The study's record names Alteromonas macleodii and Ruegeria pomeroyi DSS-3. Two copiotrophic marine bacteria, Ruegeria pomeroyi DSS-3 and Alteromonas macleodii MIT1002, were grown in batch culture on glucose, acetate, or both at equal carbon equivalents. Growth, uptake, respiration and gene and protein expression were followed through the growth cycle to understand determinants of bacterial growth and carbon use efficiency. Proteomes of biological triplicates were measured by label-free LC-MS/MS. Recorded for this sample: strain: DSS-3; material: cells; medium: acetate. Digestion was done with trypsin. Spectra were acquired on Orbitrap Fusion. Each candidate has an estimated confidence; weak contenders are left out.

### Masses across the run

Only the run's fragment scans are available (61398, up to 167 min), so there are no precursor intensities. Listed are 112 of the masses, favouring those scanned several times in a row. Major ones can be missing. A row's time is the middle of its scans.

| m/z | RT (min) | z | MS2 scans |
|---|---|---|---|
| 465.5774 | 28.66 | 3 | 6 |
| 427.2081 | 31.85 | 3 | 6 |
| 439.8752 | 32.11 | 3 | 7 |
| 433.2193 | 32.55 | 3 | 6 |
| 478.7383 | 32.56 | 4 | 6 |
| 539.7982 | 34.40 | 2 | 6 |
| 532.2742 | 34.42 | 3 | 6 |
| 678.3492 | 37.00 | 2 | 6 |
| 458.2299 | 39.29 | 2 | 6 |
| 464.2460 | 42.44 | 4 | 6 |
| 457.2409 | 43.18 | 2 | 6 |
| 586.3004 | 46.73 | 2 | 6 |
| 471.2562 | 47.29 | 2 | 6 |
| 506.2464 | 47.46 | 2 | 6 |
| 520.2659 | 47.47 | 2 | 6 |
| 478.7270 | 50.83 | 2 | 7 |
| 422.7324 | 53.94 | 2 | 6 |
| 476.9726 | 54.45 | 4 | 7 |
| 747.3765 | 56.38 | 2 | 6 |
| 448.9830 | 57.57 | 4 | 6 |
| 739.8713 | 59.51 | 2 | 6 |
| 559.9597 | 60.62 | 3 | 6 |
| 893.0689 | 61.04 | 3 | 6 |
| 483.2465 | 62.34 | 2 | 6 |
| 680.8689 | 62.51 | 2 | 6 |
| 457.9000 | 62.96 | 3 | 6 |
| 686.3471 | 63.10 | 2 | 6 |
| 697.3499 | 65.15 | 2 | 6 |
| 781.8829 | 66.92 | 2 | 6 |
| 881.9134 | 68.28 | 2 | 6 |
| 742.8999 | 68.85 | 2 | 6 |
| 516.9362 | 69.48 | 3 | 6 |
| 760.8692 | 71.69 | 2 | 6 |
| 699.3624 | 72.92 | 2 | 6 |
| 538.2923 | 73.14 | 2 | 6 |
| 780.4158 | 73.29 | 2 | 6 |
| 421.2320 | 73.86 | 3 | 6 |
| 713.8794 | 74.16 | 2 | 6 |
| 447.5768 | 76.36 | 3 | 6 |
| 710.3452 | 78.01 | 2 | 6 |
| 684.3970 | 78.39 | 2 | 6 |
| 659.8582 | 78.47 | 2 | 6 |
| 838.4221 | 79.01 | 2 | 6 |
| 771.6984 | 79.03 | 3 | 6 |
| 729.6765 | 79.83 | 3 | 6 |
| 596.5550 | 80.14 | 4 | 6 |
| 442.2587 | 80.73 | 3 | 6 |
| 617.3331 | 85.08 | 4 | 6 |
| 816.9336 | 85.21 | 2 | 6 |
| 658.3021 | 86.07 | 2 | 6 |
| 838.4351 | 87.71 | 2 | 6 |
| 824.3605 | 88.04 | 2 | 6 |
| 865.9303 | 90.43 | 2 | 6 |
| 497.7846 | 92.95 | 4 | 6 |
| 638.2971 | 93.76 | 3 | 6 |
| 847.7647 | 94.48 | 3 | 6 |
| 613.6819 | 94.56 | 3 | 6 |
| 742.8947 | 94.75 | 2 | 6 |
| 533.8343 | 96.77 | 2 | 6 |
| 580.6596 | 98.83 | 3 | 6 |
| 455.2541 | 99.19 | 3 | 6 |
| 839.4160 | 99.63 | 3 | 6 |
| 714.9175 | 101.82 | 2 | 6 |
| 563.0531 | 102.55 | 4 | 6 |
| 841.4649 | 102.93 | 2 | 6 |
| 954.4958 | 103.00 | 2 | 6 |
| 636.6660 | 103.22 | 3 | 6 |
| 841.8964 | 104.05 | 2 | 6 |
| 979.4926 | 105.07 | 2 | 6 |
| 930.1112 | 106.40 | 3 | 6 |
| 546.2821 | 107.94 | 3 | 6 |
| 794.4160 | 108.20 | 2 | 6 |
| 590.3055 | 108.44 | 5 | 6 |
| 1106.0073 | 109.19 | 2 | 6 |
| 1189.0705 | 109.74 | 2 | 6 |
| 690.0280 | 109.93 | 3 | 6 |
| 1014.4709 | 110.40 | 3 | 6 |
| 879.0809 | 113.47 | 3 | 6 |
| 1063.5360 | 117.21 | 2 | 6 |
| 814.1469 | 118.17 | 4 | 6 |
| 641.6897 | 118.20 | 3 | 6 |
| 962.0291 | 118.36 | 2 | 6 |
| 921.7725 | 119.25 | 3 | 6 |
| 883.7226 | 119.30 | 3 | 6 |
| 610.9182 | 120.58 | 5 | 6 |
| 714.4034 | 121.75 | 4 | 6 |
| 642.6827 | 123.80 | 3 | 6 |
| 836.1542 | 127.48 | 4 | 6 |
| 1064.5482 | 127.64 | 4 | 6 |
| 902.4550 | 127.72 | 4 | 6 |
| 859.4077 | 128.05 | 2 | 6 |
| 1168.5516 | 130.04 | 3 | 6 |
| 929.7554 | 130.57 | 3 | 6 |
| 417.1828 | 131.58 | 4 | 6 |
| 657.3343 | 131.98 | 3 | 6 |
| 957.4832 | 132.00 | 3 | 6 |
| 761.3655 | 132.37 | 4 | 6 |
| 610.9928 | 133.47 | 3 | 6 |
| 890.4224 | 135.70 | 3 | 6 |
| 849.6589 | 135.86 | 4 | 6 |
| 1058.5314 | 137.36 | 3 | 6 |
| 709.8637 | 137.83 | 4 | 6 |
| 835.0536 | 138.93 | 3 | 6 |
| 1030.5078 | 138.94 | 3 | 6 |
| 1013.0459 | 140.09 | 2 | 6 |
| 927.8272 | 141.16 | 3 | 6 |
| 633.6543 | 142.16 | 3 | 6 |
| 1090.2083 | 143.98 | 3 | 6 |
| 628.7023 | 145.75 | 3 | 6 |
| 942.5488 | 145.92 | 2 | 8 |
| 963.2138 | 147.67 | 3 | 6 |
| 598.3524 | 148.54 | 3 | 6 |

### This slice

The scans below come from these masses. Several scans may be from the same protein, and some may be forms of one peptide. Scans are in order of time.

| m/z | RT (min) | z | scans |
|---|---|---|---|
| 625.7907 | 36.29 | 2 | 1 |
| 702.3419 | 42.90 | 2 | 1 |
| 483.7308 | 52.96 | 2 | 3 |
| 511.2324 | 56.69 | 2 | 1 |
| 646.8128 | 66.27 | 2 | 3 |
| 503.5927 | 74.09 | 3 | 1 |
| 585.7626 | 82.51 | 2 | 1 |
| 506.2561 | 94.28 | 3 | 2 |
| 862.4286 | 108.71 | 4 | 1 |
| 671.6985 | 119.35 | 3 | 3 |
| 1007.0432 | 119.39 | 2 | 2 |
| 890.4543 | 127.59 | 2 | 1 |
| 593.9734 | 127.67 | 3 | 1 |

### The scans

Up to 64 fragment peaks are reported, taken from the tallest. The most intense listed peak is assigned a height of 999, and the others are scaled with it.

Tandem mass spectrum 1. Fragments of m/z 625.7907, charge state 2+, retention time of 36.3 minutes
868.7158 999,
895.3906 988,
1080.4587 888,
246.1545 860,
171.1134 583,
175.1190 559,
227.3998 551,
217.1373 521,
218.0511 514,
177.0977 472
ID: AVGQYQDQDAR
How sure: highly likely
From: Type I secretion target repeat protein (SPO2716, Q5LPY0)
Peak labels:
895.3906,y7
1080.4587,y9
246.1545,y2
171.1134,b2
175.1190,y1

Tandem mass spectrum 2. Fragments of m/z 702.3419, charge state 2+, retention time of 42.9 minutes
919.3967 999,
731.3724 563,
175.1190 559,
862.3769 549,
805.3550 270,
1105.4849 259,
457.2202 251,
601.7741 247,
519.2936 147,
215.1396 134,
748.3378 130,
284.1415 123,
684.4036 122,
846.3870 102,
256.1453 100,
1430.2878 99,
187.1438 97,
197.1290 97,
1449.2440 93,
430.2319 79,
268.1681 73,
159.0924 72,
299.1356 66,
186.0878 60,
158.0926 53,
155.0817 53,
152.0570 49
ID: ITANGTDPDGSTVR
How sure: highly likely
From: Type I secretion target repeat protein (SPO2716, Q5LPY0)
Peak labels:
731.3724,y7
175.1190,y1
519.2936,y5
215.1396,b2
846.3870,y8
187.1438,a2
197.1290,b2-H2O
268.1681,b3-H2O
158.0926,y1-NH3

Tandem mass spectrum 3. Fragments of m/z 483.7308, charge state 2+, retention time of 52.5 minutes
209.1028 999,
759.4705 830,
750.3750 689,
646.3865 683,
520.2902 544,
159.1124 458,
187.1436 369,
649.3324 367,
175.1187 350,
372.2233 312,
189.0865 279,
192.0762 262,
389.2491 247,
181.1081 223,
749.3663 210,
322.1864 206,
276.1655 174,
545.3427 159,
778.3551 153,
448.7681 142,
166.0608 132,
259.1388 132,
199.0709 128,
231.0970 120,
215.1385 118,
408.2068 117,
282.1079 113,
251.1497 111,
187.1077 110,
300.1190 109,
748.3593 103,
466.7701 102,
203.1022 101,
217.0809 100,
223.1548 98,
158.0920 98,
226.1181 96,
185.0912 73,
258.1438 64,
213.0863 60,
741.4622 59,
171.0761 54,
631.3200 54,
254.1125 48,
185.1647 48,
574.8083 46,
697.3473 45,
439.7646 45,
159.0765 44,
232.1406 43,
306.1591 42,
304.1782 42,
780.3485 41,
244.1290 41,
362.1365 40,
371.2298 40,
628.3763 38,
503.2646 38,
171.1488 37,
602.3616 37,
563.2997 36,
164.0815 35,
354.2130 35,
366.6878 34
ID: DTTEMLTR
How sure: almost certain
From: Aminopeptidase N (pepN, Q5LPK7)
Peak labels:
750.3750,y6
520.2902,y4
649.3324,y5
175.1187,y1
372.2233,y3-NH3
189.0865,a2
389.2491,y3
276.1655,y2
259.1388,y2-NH3
199.0709,b2-H2O
300.1190,b3-H2O
217.0809,b2
158.0920,y1-NH3
631.3200,y5-H2O
362.1365,int TEM
503.2646,y4-NH3
366.6878,y6-H2O^2

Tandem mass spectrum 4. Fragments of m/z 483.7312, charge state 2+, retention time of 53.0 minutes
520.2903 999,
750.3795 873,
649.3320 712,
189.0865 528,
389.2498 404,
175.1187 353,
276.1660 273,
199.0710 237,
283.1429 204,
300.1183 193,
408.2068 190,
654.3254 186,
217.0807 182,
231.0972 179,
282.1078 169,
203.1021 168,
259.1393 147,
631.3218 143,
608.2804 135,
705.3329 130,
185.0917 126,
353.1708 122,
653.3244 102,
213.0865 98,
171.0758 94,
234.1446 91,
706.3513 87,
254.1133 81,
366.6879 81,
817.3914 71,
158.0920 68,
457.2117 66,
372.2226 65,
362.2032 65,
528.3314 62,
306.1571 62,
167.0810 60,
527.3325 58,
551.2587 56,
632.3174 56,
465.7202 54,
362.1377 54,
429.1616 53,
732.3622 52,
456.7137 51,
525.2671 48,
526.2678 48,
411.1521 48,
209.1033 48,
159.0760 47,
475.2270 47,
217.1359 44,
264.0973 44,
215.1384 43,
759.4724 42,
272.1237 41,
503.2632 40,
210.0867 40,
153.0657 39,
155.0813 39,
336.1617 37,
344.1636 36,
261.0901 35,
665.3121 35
Same precursor as scan 3 and at about the same time. The peaks in common include that scan's b2, y1, y2, y3, y4, y5 and y6.
ID: DTTEMLTR
How sure: almost certain
From: Aminopeptidase N (pepN, Q5LPK7)
Peak labels:
520.2903,y4
750.3795,y6
649.3320,y5
189.0865,a2
389.2498,y3
175.1187,y1
276.1660,y2
199.0710,b2-H2O
300.1183,b3-H2O
217.0807,b2
231.0972,int TE
203.1021,int TT
259.1393,y2-NH3
631.3218,y5-H2O
185.0917,int TT-H2O
213.0865,int TE-H2O
366.6879,y6-H2O^2
158.0920,y1-NH3
372.2226,y3-NH3
362.1377,int TEM
429.1616,b4-H2O
732.3622,y6-H2O
215.1384,int LT
503.2632,y4-NH3
261.0901,int EM

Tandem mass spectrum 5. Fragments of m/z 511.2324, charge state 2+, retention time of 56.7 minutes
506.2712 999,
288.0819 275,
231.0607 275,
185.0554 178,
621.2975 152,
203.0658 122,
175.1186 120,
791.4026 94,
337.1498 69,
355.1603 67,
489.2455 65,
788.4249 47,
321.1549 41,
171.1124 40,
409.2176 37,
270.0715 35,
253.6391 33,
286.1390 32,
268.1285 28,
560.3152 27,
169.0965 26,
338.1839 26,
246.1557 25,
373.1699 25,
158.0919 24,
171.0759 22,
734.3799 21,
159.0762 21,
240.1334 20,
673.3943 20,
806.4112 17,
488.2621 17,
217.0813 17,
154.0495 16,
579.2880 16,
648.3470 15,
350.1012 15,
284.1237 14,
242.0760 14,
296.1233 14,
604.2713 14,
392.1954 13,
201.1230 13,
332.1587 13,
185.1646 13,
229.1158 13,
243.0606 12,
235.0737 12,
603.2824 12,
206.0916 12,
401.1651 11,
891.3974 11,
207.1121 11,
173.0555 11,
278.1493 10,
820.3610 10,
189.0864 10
ID: DDGLDPAYR
How sure: almost certain
From: Aminopeptidase N (pepN, Q5LPK7)
Peak labels:
506.2712,y4
288.0819,b3
231.0607,b2
621.2975,y5
203.0658,a2
175.1186,y1
791.4026,y7
489.2455,y4-NH3
321.1549,y2-NH3
171.1124,int GL
409.2176,y3
270.0715,b3-H2O
253.6391,y4^2
286.1390,int DGL
169.0965,int PA
338.1839,y2
373.1699,a4
158.0919,y1-NH3
734.3799,y6
488.2621,y4-H2O
284.1237,int DPA
604.2713,y5-NH3
392.1954,y3-NH3
201.1230,int LD-CO
332.1587,int PAY
229.1158,int LD
603.2824,y5-H2O
401.1651,b4
173.0555,int DG

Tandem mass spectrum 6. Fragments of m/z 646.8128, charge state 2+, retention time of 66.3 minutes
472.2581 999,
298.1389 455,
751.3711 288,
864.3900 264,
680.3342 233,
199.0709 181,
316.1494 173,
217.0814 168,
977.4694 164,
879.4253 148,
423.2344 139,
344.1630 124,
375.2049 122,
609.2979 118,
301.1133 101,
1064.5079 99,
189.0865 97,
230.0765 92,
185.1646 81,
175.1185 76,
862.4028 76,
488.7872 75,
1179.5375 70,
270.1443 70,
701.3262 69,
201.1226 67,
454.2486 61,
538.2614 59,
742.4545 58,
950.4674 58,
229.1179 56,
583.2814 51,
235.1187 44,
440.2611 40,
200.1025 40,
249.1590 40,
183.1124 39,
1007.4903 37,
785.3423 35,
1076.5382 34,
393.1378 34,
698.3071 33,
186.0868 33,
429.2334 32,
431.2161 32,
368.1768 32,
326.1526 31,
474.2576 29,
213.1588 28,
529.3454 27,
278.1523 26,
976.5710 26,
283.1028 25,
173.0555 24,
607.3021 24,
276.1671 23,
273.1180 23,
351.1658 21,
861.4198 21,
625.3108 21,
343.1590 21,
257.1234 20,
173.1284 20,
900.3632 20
ID: LDGGAQAAADFTR
How sure: almost certain
From: Aminopeptidase N (pepN, Q5LPK7)
Peak labels:
751.3711,y7
680.3342,y6
879.4253,y8
423.2344,y3
609.2979,y5
301.1133,int DGGA
1064.5079,y11
230.0765,int DGG
175.1185,y1
862.4028,y8-NH3
1179.5375,y12
201.1226,a2
538.2614,y4
950.4674,y9
229.1179,b2
1007.4903,y10
186.0868,int GGA
431.2161,y8-H2O^2
276.1671,y2
861.4198,y8-H2O
343.1590,b4
257.1234,int GAQ
Looks chimeric with: MVHVSAIGADGDSDSAYSR, 3+, precursor 646.63. Ions: b3 368.1768, y5 583.2814, b6 625.3108, y6 698.3071, y7 785.3423, y8 900.3632

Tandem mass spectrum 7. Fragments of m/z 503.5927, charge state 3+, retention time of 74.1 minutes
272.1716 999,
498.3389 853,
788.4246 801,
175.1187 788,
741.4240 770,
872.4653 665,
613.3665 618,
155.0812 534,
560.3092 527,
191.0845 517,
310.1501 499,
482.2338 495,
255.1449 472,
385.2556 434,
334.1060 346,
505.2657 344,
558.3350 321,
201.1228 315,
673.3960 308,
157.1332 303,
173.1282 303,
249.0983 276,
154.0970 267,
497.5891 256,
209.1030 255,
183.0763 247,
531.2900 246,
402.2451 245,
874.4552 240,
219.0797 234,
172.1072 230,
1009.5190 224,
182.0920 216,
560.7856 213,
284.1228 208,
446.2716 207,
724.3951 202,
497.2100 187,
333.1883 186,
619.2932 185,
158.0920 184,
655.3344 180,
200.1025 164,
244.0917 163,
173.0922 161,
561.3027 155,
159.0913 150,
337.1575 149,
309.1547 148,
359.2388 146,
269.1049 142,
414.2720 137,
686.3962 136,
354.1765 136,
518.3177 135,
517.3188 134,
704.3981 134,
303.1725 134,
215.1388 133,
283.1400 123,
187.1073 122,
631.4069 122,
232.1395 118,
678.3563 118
ID: QATAQHMQDLLPR
How sure: almost certain
From: Aminopeptidase N (pepN, Q5LPK7)
Peak labels:
272.1716,y2
498.3389,y4
175.1187,y1
741.4240,y6
872.4653,y7
613.3665,y5
155.0812,int AT-H2O
310.1501,b6-H2O^2
482.2338,b5-H2O
255.1449,y2-NH3
385.2556,y3
505.2657,y8^2
497.5891,precursor-H2O^3
183.0763,b2-NH3
172.1072,a2
1009.5190,y8
182.0920,b2-H2O
560.7856,y9-NH3^2
284.1228,b3-NH3
724.3951,y6-NH3
497.2100,b9-H2O^2
158.0920,y1-NH3
655.3344,y11^2
200.1025,b2
244.0917,int QD
173.0922,int AT
269.1049,int HM
354.1765,b4-H2O
283.1400,b3-H2O

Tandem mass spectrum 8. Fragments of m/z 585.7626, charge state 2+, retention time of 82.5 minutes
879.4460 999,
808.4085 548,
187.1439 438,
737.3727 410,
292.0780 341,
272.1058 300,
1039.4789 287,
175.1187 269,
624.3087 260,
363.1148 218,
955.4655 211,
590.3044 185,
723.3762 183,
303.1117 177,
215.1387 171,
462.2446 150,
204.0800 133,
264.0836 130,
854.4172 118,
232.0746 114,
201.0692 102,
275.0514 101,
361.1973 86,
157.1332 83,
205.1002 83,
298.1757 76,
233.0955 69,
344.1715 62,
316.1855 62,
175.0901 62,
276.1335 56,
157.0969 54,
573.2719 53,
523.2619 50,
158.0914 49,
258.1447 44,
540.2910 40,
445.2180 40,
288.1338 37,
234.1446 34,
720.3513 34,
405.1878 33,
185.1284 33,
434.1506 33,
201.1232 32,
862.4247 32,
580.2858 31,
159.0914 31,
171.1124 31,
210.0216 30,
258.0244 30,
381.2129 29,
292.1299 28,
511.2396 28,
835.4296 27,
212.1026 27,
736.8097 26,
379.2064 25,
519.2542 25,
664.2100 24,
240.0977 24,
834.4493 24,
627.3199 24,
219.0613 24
ID: MC(+57.02)AAFQTWR
How sure: almost certain
From: Aminopeptidase N (pepN, Q5LPK7)
Peak labels:
879.4460,y7
808.4085,y6
737.3727,y5
292.0780,b2
1039.4789,y8
175.1187,y1
363.1148,b3
590.3044,y4
303.1117,int C(+57.02)AA
462.2446,y3
204.0800,int C(+57.02)A-CO
264.0836,a2
232.0746,int C(+57.02)A
361.1973,y2
344.1715,y2-NH3
276.1335,int FQ
573.2719,y4-NH3
158.0914,y1-NH3
445.2180,y3-NH3
288.1338,int TW
720.3513,y5-NH3
434.1506,b4
862.4247,y7-NH3
159.0914,immonium W
511.2396,y8-H2O^2

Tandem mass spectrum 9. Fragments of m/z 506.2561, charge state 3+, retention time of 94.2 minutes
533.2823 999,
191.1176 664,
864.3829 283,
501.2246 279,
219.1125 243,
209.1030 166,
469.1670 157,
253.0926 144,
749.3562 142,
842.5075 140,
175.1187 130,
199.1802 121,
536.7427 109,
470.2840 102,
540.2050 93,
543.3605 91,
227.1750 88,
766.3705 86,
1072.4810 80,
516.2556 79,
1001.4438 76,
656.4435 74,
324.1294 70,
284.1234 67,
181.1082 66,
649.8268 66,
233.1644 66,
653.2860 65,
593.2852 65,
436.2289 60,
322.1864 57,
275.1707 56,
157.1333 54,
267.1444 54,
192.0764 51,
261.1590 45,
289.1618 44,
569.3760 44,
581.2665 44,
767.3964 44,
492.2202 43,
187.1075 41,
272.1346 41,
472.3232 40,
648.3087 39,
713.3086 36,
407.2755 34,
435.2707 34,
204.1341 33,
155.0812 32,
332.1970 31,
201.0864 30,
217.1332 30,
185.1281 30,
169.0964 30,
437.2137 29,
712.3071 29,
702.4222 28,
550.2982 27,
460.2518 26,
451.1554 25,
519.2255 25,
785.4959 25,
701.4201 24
ID: AFLLAHDTDPFNR
How sure: almost certain
From: Aminopeptidase N (pepN, Q5LPK7)
Peak labels:
533.2823,y4
191.1176,a2
864.3829,y7
501.2246,y8^2
219.1125,b2
209.1030,int AH
469.1670,int HDTD
253.0926,int HD
749.3562,y6
175.1187,y1
199.1802,int LL-CO
536.7427,y9^2
227.1750,int LL
1072.4810,y9
516.2556,y4-NH3
1001.4438,y8
324.1294,int AHD
181.1082,int AH-CO
649.8268,y11^2
233.1644,int FL-CO
593.2852,y10^2
436.2289,y3
322.1864,int LAH
157.1333,int LA-CO
267.1444,y4^2
261.1590,int FL
289.1618,y2
492.2202,y8-H2O^2
272.1346,y2-NH3
648.3087,y5
435.2707,int LLAH
332.1970,b3
185.1281,int LA
437.2137,int LAHD

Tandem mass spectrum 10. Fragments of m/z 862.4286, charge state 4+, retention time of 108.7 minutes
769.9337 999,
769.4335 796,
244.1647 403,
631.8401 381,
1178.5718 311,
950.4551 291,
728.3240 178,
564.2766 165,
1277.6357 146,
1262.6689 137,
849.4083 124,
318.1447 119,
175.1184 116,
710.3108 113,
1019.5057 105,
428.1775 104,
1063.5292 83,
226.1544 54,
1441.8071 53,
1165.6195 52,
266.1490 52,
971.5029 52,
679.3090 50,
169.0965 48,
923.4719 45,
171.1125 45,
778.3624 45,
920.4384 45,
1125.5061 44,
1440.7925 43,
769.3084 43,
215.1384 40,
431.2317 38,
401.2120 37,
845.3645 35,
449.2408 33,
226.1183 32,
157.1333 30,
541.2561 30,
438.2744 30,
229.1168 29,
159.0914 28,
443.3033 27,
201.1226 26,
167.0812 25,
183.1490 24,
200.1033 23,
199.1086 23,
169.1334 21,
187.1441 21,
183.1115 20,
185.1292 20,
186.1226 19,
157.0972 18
ID: none found

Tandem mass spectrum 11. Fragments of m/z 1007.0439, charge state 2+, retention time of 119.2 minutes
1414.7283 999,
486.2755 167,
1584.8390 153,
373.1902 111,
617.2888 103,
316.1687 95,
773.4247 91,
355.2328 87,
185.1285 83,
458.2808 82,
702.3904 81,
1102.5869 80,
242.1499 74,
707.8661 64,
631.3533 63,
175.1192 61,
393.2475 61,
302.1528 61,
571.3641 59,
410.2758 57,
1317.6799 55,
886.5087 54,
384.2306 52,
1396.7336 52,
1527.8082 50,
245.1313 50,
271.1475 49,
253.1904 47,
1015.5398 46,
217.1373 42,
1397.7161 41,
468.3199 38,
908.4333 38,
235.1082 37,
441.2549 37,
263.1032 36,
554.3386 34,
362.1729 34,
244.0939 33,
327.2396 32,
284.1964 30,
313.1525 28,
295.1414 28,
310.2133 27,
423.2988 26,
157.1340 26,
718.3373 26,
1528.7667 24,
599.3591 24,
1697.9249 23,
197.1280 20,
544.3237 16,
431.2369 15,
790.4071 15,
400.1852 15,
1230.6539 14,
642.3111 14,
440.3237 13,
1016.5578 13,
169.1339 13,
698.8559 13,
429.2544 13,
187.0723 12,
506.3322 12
ID: ALMLGLPSQSELAASLQQR
How sure: almost certain
From: Aminopeptidase N (pepN, Q5LPK7)
Peak labels:
1414.7283,y13
486.2755,b5
1584.8390,y15
316.1687,b3
773.4247,y7
185.1285,b2
458.2808,a5
702.3904,y6
1102.5869,y10
242.1499,int LQ
707.8661,y13^2
631.3533,y5
175.1192,y1
302.1528,int MLG
571.3641,a6
1317.6799,y12
886.5087,y8
1396.7336,y13-H2O
1527.8082,y14
245.1313,int LM
217.1373,int LM-CO
1397.7161,y13-NH3
284.1964,int LGL
313.1525,int PSQ
295.1414,int PSQ-H2O
157.1340,a2
599.3591,b6
1697.9249,y16
544.3237,y4
431.2369,y3
400.1852,int PSQS
1230.6539,y11
642.3111,int PSQSEL
698.8559,y13-H2O^2
429.2544,b4

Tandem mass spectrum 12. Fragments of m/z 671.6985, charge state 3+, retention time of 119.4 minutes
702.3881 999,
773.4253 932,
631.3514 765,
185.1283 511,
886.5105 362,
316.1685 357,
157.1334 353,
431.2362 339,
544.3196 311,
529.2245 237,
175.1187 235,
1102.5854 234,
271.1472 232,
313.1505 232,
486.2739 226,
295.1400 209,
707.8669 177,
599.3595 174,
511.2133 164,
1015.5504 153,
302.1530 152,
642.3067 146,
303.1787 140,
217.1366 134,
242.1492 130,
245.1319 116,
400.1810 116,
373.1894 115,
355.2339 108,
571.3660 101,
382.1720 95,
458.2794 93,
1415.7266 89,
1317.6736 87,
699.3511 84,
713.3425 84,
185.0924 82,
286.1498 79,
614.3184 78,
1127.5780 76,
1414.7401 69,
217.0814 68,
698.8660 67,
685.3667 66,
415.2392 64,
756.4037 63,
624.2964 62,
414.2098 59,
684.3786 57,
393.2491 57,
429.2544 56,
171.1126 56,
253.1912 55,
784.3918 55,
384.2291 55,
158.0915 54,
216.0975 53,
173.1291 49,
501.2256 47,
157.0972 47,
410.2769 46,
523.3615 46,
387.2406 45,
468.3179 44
Same neutral mass as scan 11, at another charge and at about the same time. Recurring here: that scan's y4, y5, y6, y7, y8, y10, y12 and y13^2.
ID: ALMLGLPSQSELAASLQQR
How sure: almost certain
From: Aminopeptidase N (pepN, Q5LPK7)
Peak labels:
702.3881,y6
773.4253,y7
631.3514,y5
185.1283,b2
886.5105,y8
316.1685,b3
157.1334,a2
431.2362,y3
544.3196,y4
529.2245,int PSQSE
175.1187,y1
1102.5854,y10
313.1505,int PSQ
486.2739,b5
295.1400,int PSQ-H2O
707.8669,y13^2
599.3595,b6
1015.5504,y9
302.1530,int MLG
642.3067,int PSQSEL
303.1787,y2
217.1366,int LM-CO
242.1492,int LQ
245.1319,int LM
400.1810,int PSQS
571.3660,a6
458.2794,a5
1317.6736,y12
699.3511,y13-NH3^2
185.0924,int PS
286.1498,y2-NH3
1127.5780,b11
217.0814,int SE
698.8660,y13-H2O^2
685.3667,y6-NH3
415.2392,int LMLG
756.4037,y7-NH3
414.2098,y3-NH3
684.3786,y6-H2O
429.2544,b4
171.1126,int LG
158.0915,y1-NH3
216.0975,int SQ
157.0972,int PS-CO

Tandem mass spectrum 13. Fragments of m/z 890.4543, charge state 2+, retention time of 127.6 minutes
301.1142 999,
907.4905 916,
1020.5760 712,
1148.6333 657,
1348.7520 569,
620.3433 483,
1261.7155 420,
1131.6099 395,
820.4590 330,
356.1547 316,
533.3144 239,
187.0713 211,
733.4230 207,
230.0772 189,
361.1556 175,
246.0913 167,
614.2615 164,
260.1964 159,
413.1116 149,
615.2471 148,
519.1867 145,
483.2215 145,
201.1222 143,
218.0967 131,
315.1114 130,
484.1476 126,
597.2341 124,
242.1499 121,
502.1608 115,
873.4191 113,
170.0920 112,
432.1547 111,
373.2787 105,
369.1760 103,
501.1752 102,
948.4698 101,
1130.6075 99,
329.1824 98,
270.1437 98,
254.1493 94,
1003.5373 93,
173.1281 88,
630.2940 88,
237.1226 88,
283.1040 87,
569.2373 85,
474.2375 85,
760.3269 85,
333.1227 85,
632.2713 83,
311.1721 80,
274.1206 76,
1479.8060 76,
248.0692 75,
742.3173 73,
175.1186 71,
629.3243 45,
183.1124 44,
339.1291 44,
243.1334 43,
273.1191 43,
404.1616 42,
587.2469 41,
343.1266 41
ID: ADNMSLQLSSLSC(+57.02)LLK
How sure: almost certain
From: Aminopeptidase N (pepN, Q5LPK7)
Peak labels:
301.1142,b3
907.4905,y8
1020.5760,y9
1148.6333,y10
1348.7520,y12
620.3433,y5
1261.7155,y11
1131.6099,y10-NH3
820.4590,y7
533.3144,y4
187.0713,b2
733.4230,y6
230.0772,int DN
361.1556,int LSC(+57.02)
246.0913,int NM
614.2615,b6-H2O
260.1964,y2
615.2471,b6-NH3
519.1867,b5
201.1222,int SL
218.0967,int NM-CO
315.1114,int NMS-H2O
242.1499,int LQ
502.1608,b5-NH3
873.4191,b8
432.1547,b4
373.2787,y3
501.1752,b5-H2O
329.1824,int SLQ
173.1281,int SL-CO
283.1040,b3-H2O
474.2375,int LSC(+57.02)L
760.3269,b7
333.1227,int NMS
632.2713,b6
311.1721,int SLQ-H2O
274.1206,int C(+57.02)L
248.0692,int SC(+57.02)
742.3173,b7-H2O
183.1124,int SL-H2O
273.1191,a3
404.1616,a4

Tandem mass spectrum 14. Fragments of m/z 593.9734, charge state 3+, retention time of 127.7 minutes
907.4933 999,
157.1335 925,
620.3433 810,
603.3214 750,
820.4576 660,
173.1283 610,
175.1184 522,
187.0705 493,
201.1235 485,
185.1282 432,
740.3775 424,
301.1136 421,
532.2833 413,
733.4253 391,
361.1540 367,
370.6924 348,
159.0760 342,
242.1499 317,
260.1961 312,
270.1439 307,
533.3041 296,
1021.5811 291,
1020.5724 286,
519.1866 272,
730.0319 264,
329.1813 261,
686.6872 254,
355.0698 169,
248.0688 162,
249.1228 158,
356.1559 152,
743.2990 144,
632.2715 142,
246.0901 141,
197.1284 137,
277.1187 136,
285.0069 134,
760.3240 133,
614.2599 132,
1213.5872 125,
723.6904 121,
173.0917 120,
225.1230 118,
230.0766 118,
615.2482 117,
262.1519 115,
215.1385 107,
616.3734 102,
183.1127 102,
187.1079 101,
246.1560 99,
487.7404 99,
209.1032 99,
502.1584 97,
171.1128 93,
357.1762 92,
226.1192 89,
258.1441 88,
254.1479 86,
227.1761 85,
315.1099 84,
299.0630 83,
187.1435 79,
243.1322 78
The same neutral mass as scan 13, at another charge and at about the same time. Shared peaks include that scan's b6, b7, y2, y5, y6, y7, y8 and y9.
ID: ADNMSLQLSSLSC(+57.02)LLK
How sure: highly likely
From: Aminopeptidase N (pepN, Q5LPK7)
Peak labels:
907.4933,y8
620.3433,y5
603.3214,y5-NH3
820.4576,y7
173.1283,int SL-CO
187.0705,b2
201.1235,int SL
301.1136,b3
733.4253,y6
361.1540,int LSC(+57.02)
159.0760,a2
242.1499,int LQ
260.1961,y2
1021.5811,y9 13C
1020.5724,y9
519.1866,b5
329.1813,int SLQ
248.0688,int SC(+57.02)
743.2990,b7-NH3
632.2715,b6
246.0901,int NM
760.3240,b7
614.2599,b6-H2O
230.0766,int DN
615.2482,b6-NH3
183.1127,int SL-H2O
502.1584,b5-NH3
227.1761,int LL
187.1435,y3^2

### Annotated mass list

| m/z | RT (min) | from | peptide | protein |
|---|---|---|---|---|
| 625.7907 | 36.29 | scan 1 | AVGQYQDQDAR | Type I secretion target repeat protein (Q5LPY0) |
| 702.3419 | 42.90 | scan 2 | ITANGTDPDGSTVR | Type I secretion target repeat protein (Q5LPY0) |
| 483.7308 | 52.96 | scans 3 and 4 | DTTEMLTR | pepN |
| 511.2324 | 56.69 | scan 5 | DDGLDPAYR | pepN |
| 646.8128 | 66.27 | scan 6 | LDGGAQAAADFTR | pepN |
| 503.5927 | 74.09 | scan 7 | QATAQHMQDLLPR | pepN |
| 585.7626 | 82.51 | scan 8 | MC(+57.02)AAFQTWR | pepN |
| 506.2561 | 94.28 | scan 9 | AFLLAHDTDPFNR | pepN |
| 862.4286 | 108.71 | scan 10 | no label | - |
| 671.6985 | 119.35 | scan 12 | ALMLGLPSQSELAASLQQR | pepN |
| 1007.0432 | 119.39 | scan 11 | ALMLGLPSQSELAASLQQR | pepN |
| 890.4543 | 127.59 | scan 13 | ADNMSLQLSSLSC(+57.02)LLK | pepN |
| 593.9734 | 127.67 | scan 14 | ADNMSLQLSSLSC(+57.02)LLK | pepN |

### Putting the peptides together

- Scans 1 and 2: 2 peptides of Type I secretion target repeat protein (SPO2716, Q5LPY0). These scans cover residues 4614-4627 and 6560-6570 of its 8093 residues.
- Scans 3, 4, 5, 6, 7, 8, 9, 11, 12, 13 and 14: 8 peptides of Aminopeptidase N (pepN, Q5LPK7). These scans cover residues 536-548, 584-611, 629-641, 675-703, 805-813 and 839-846 of its 850 residues.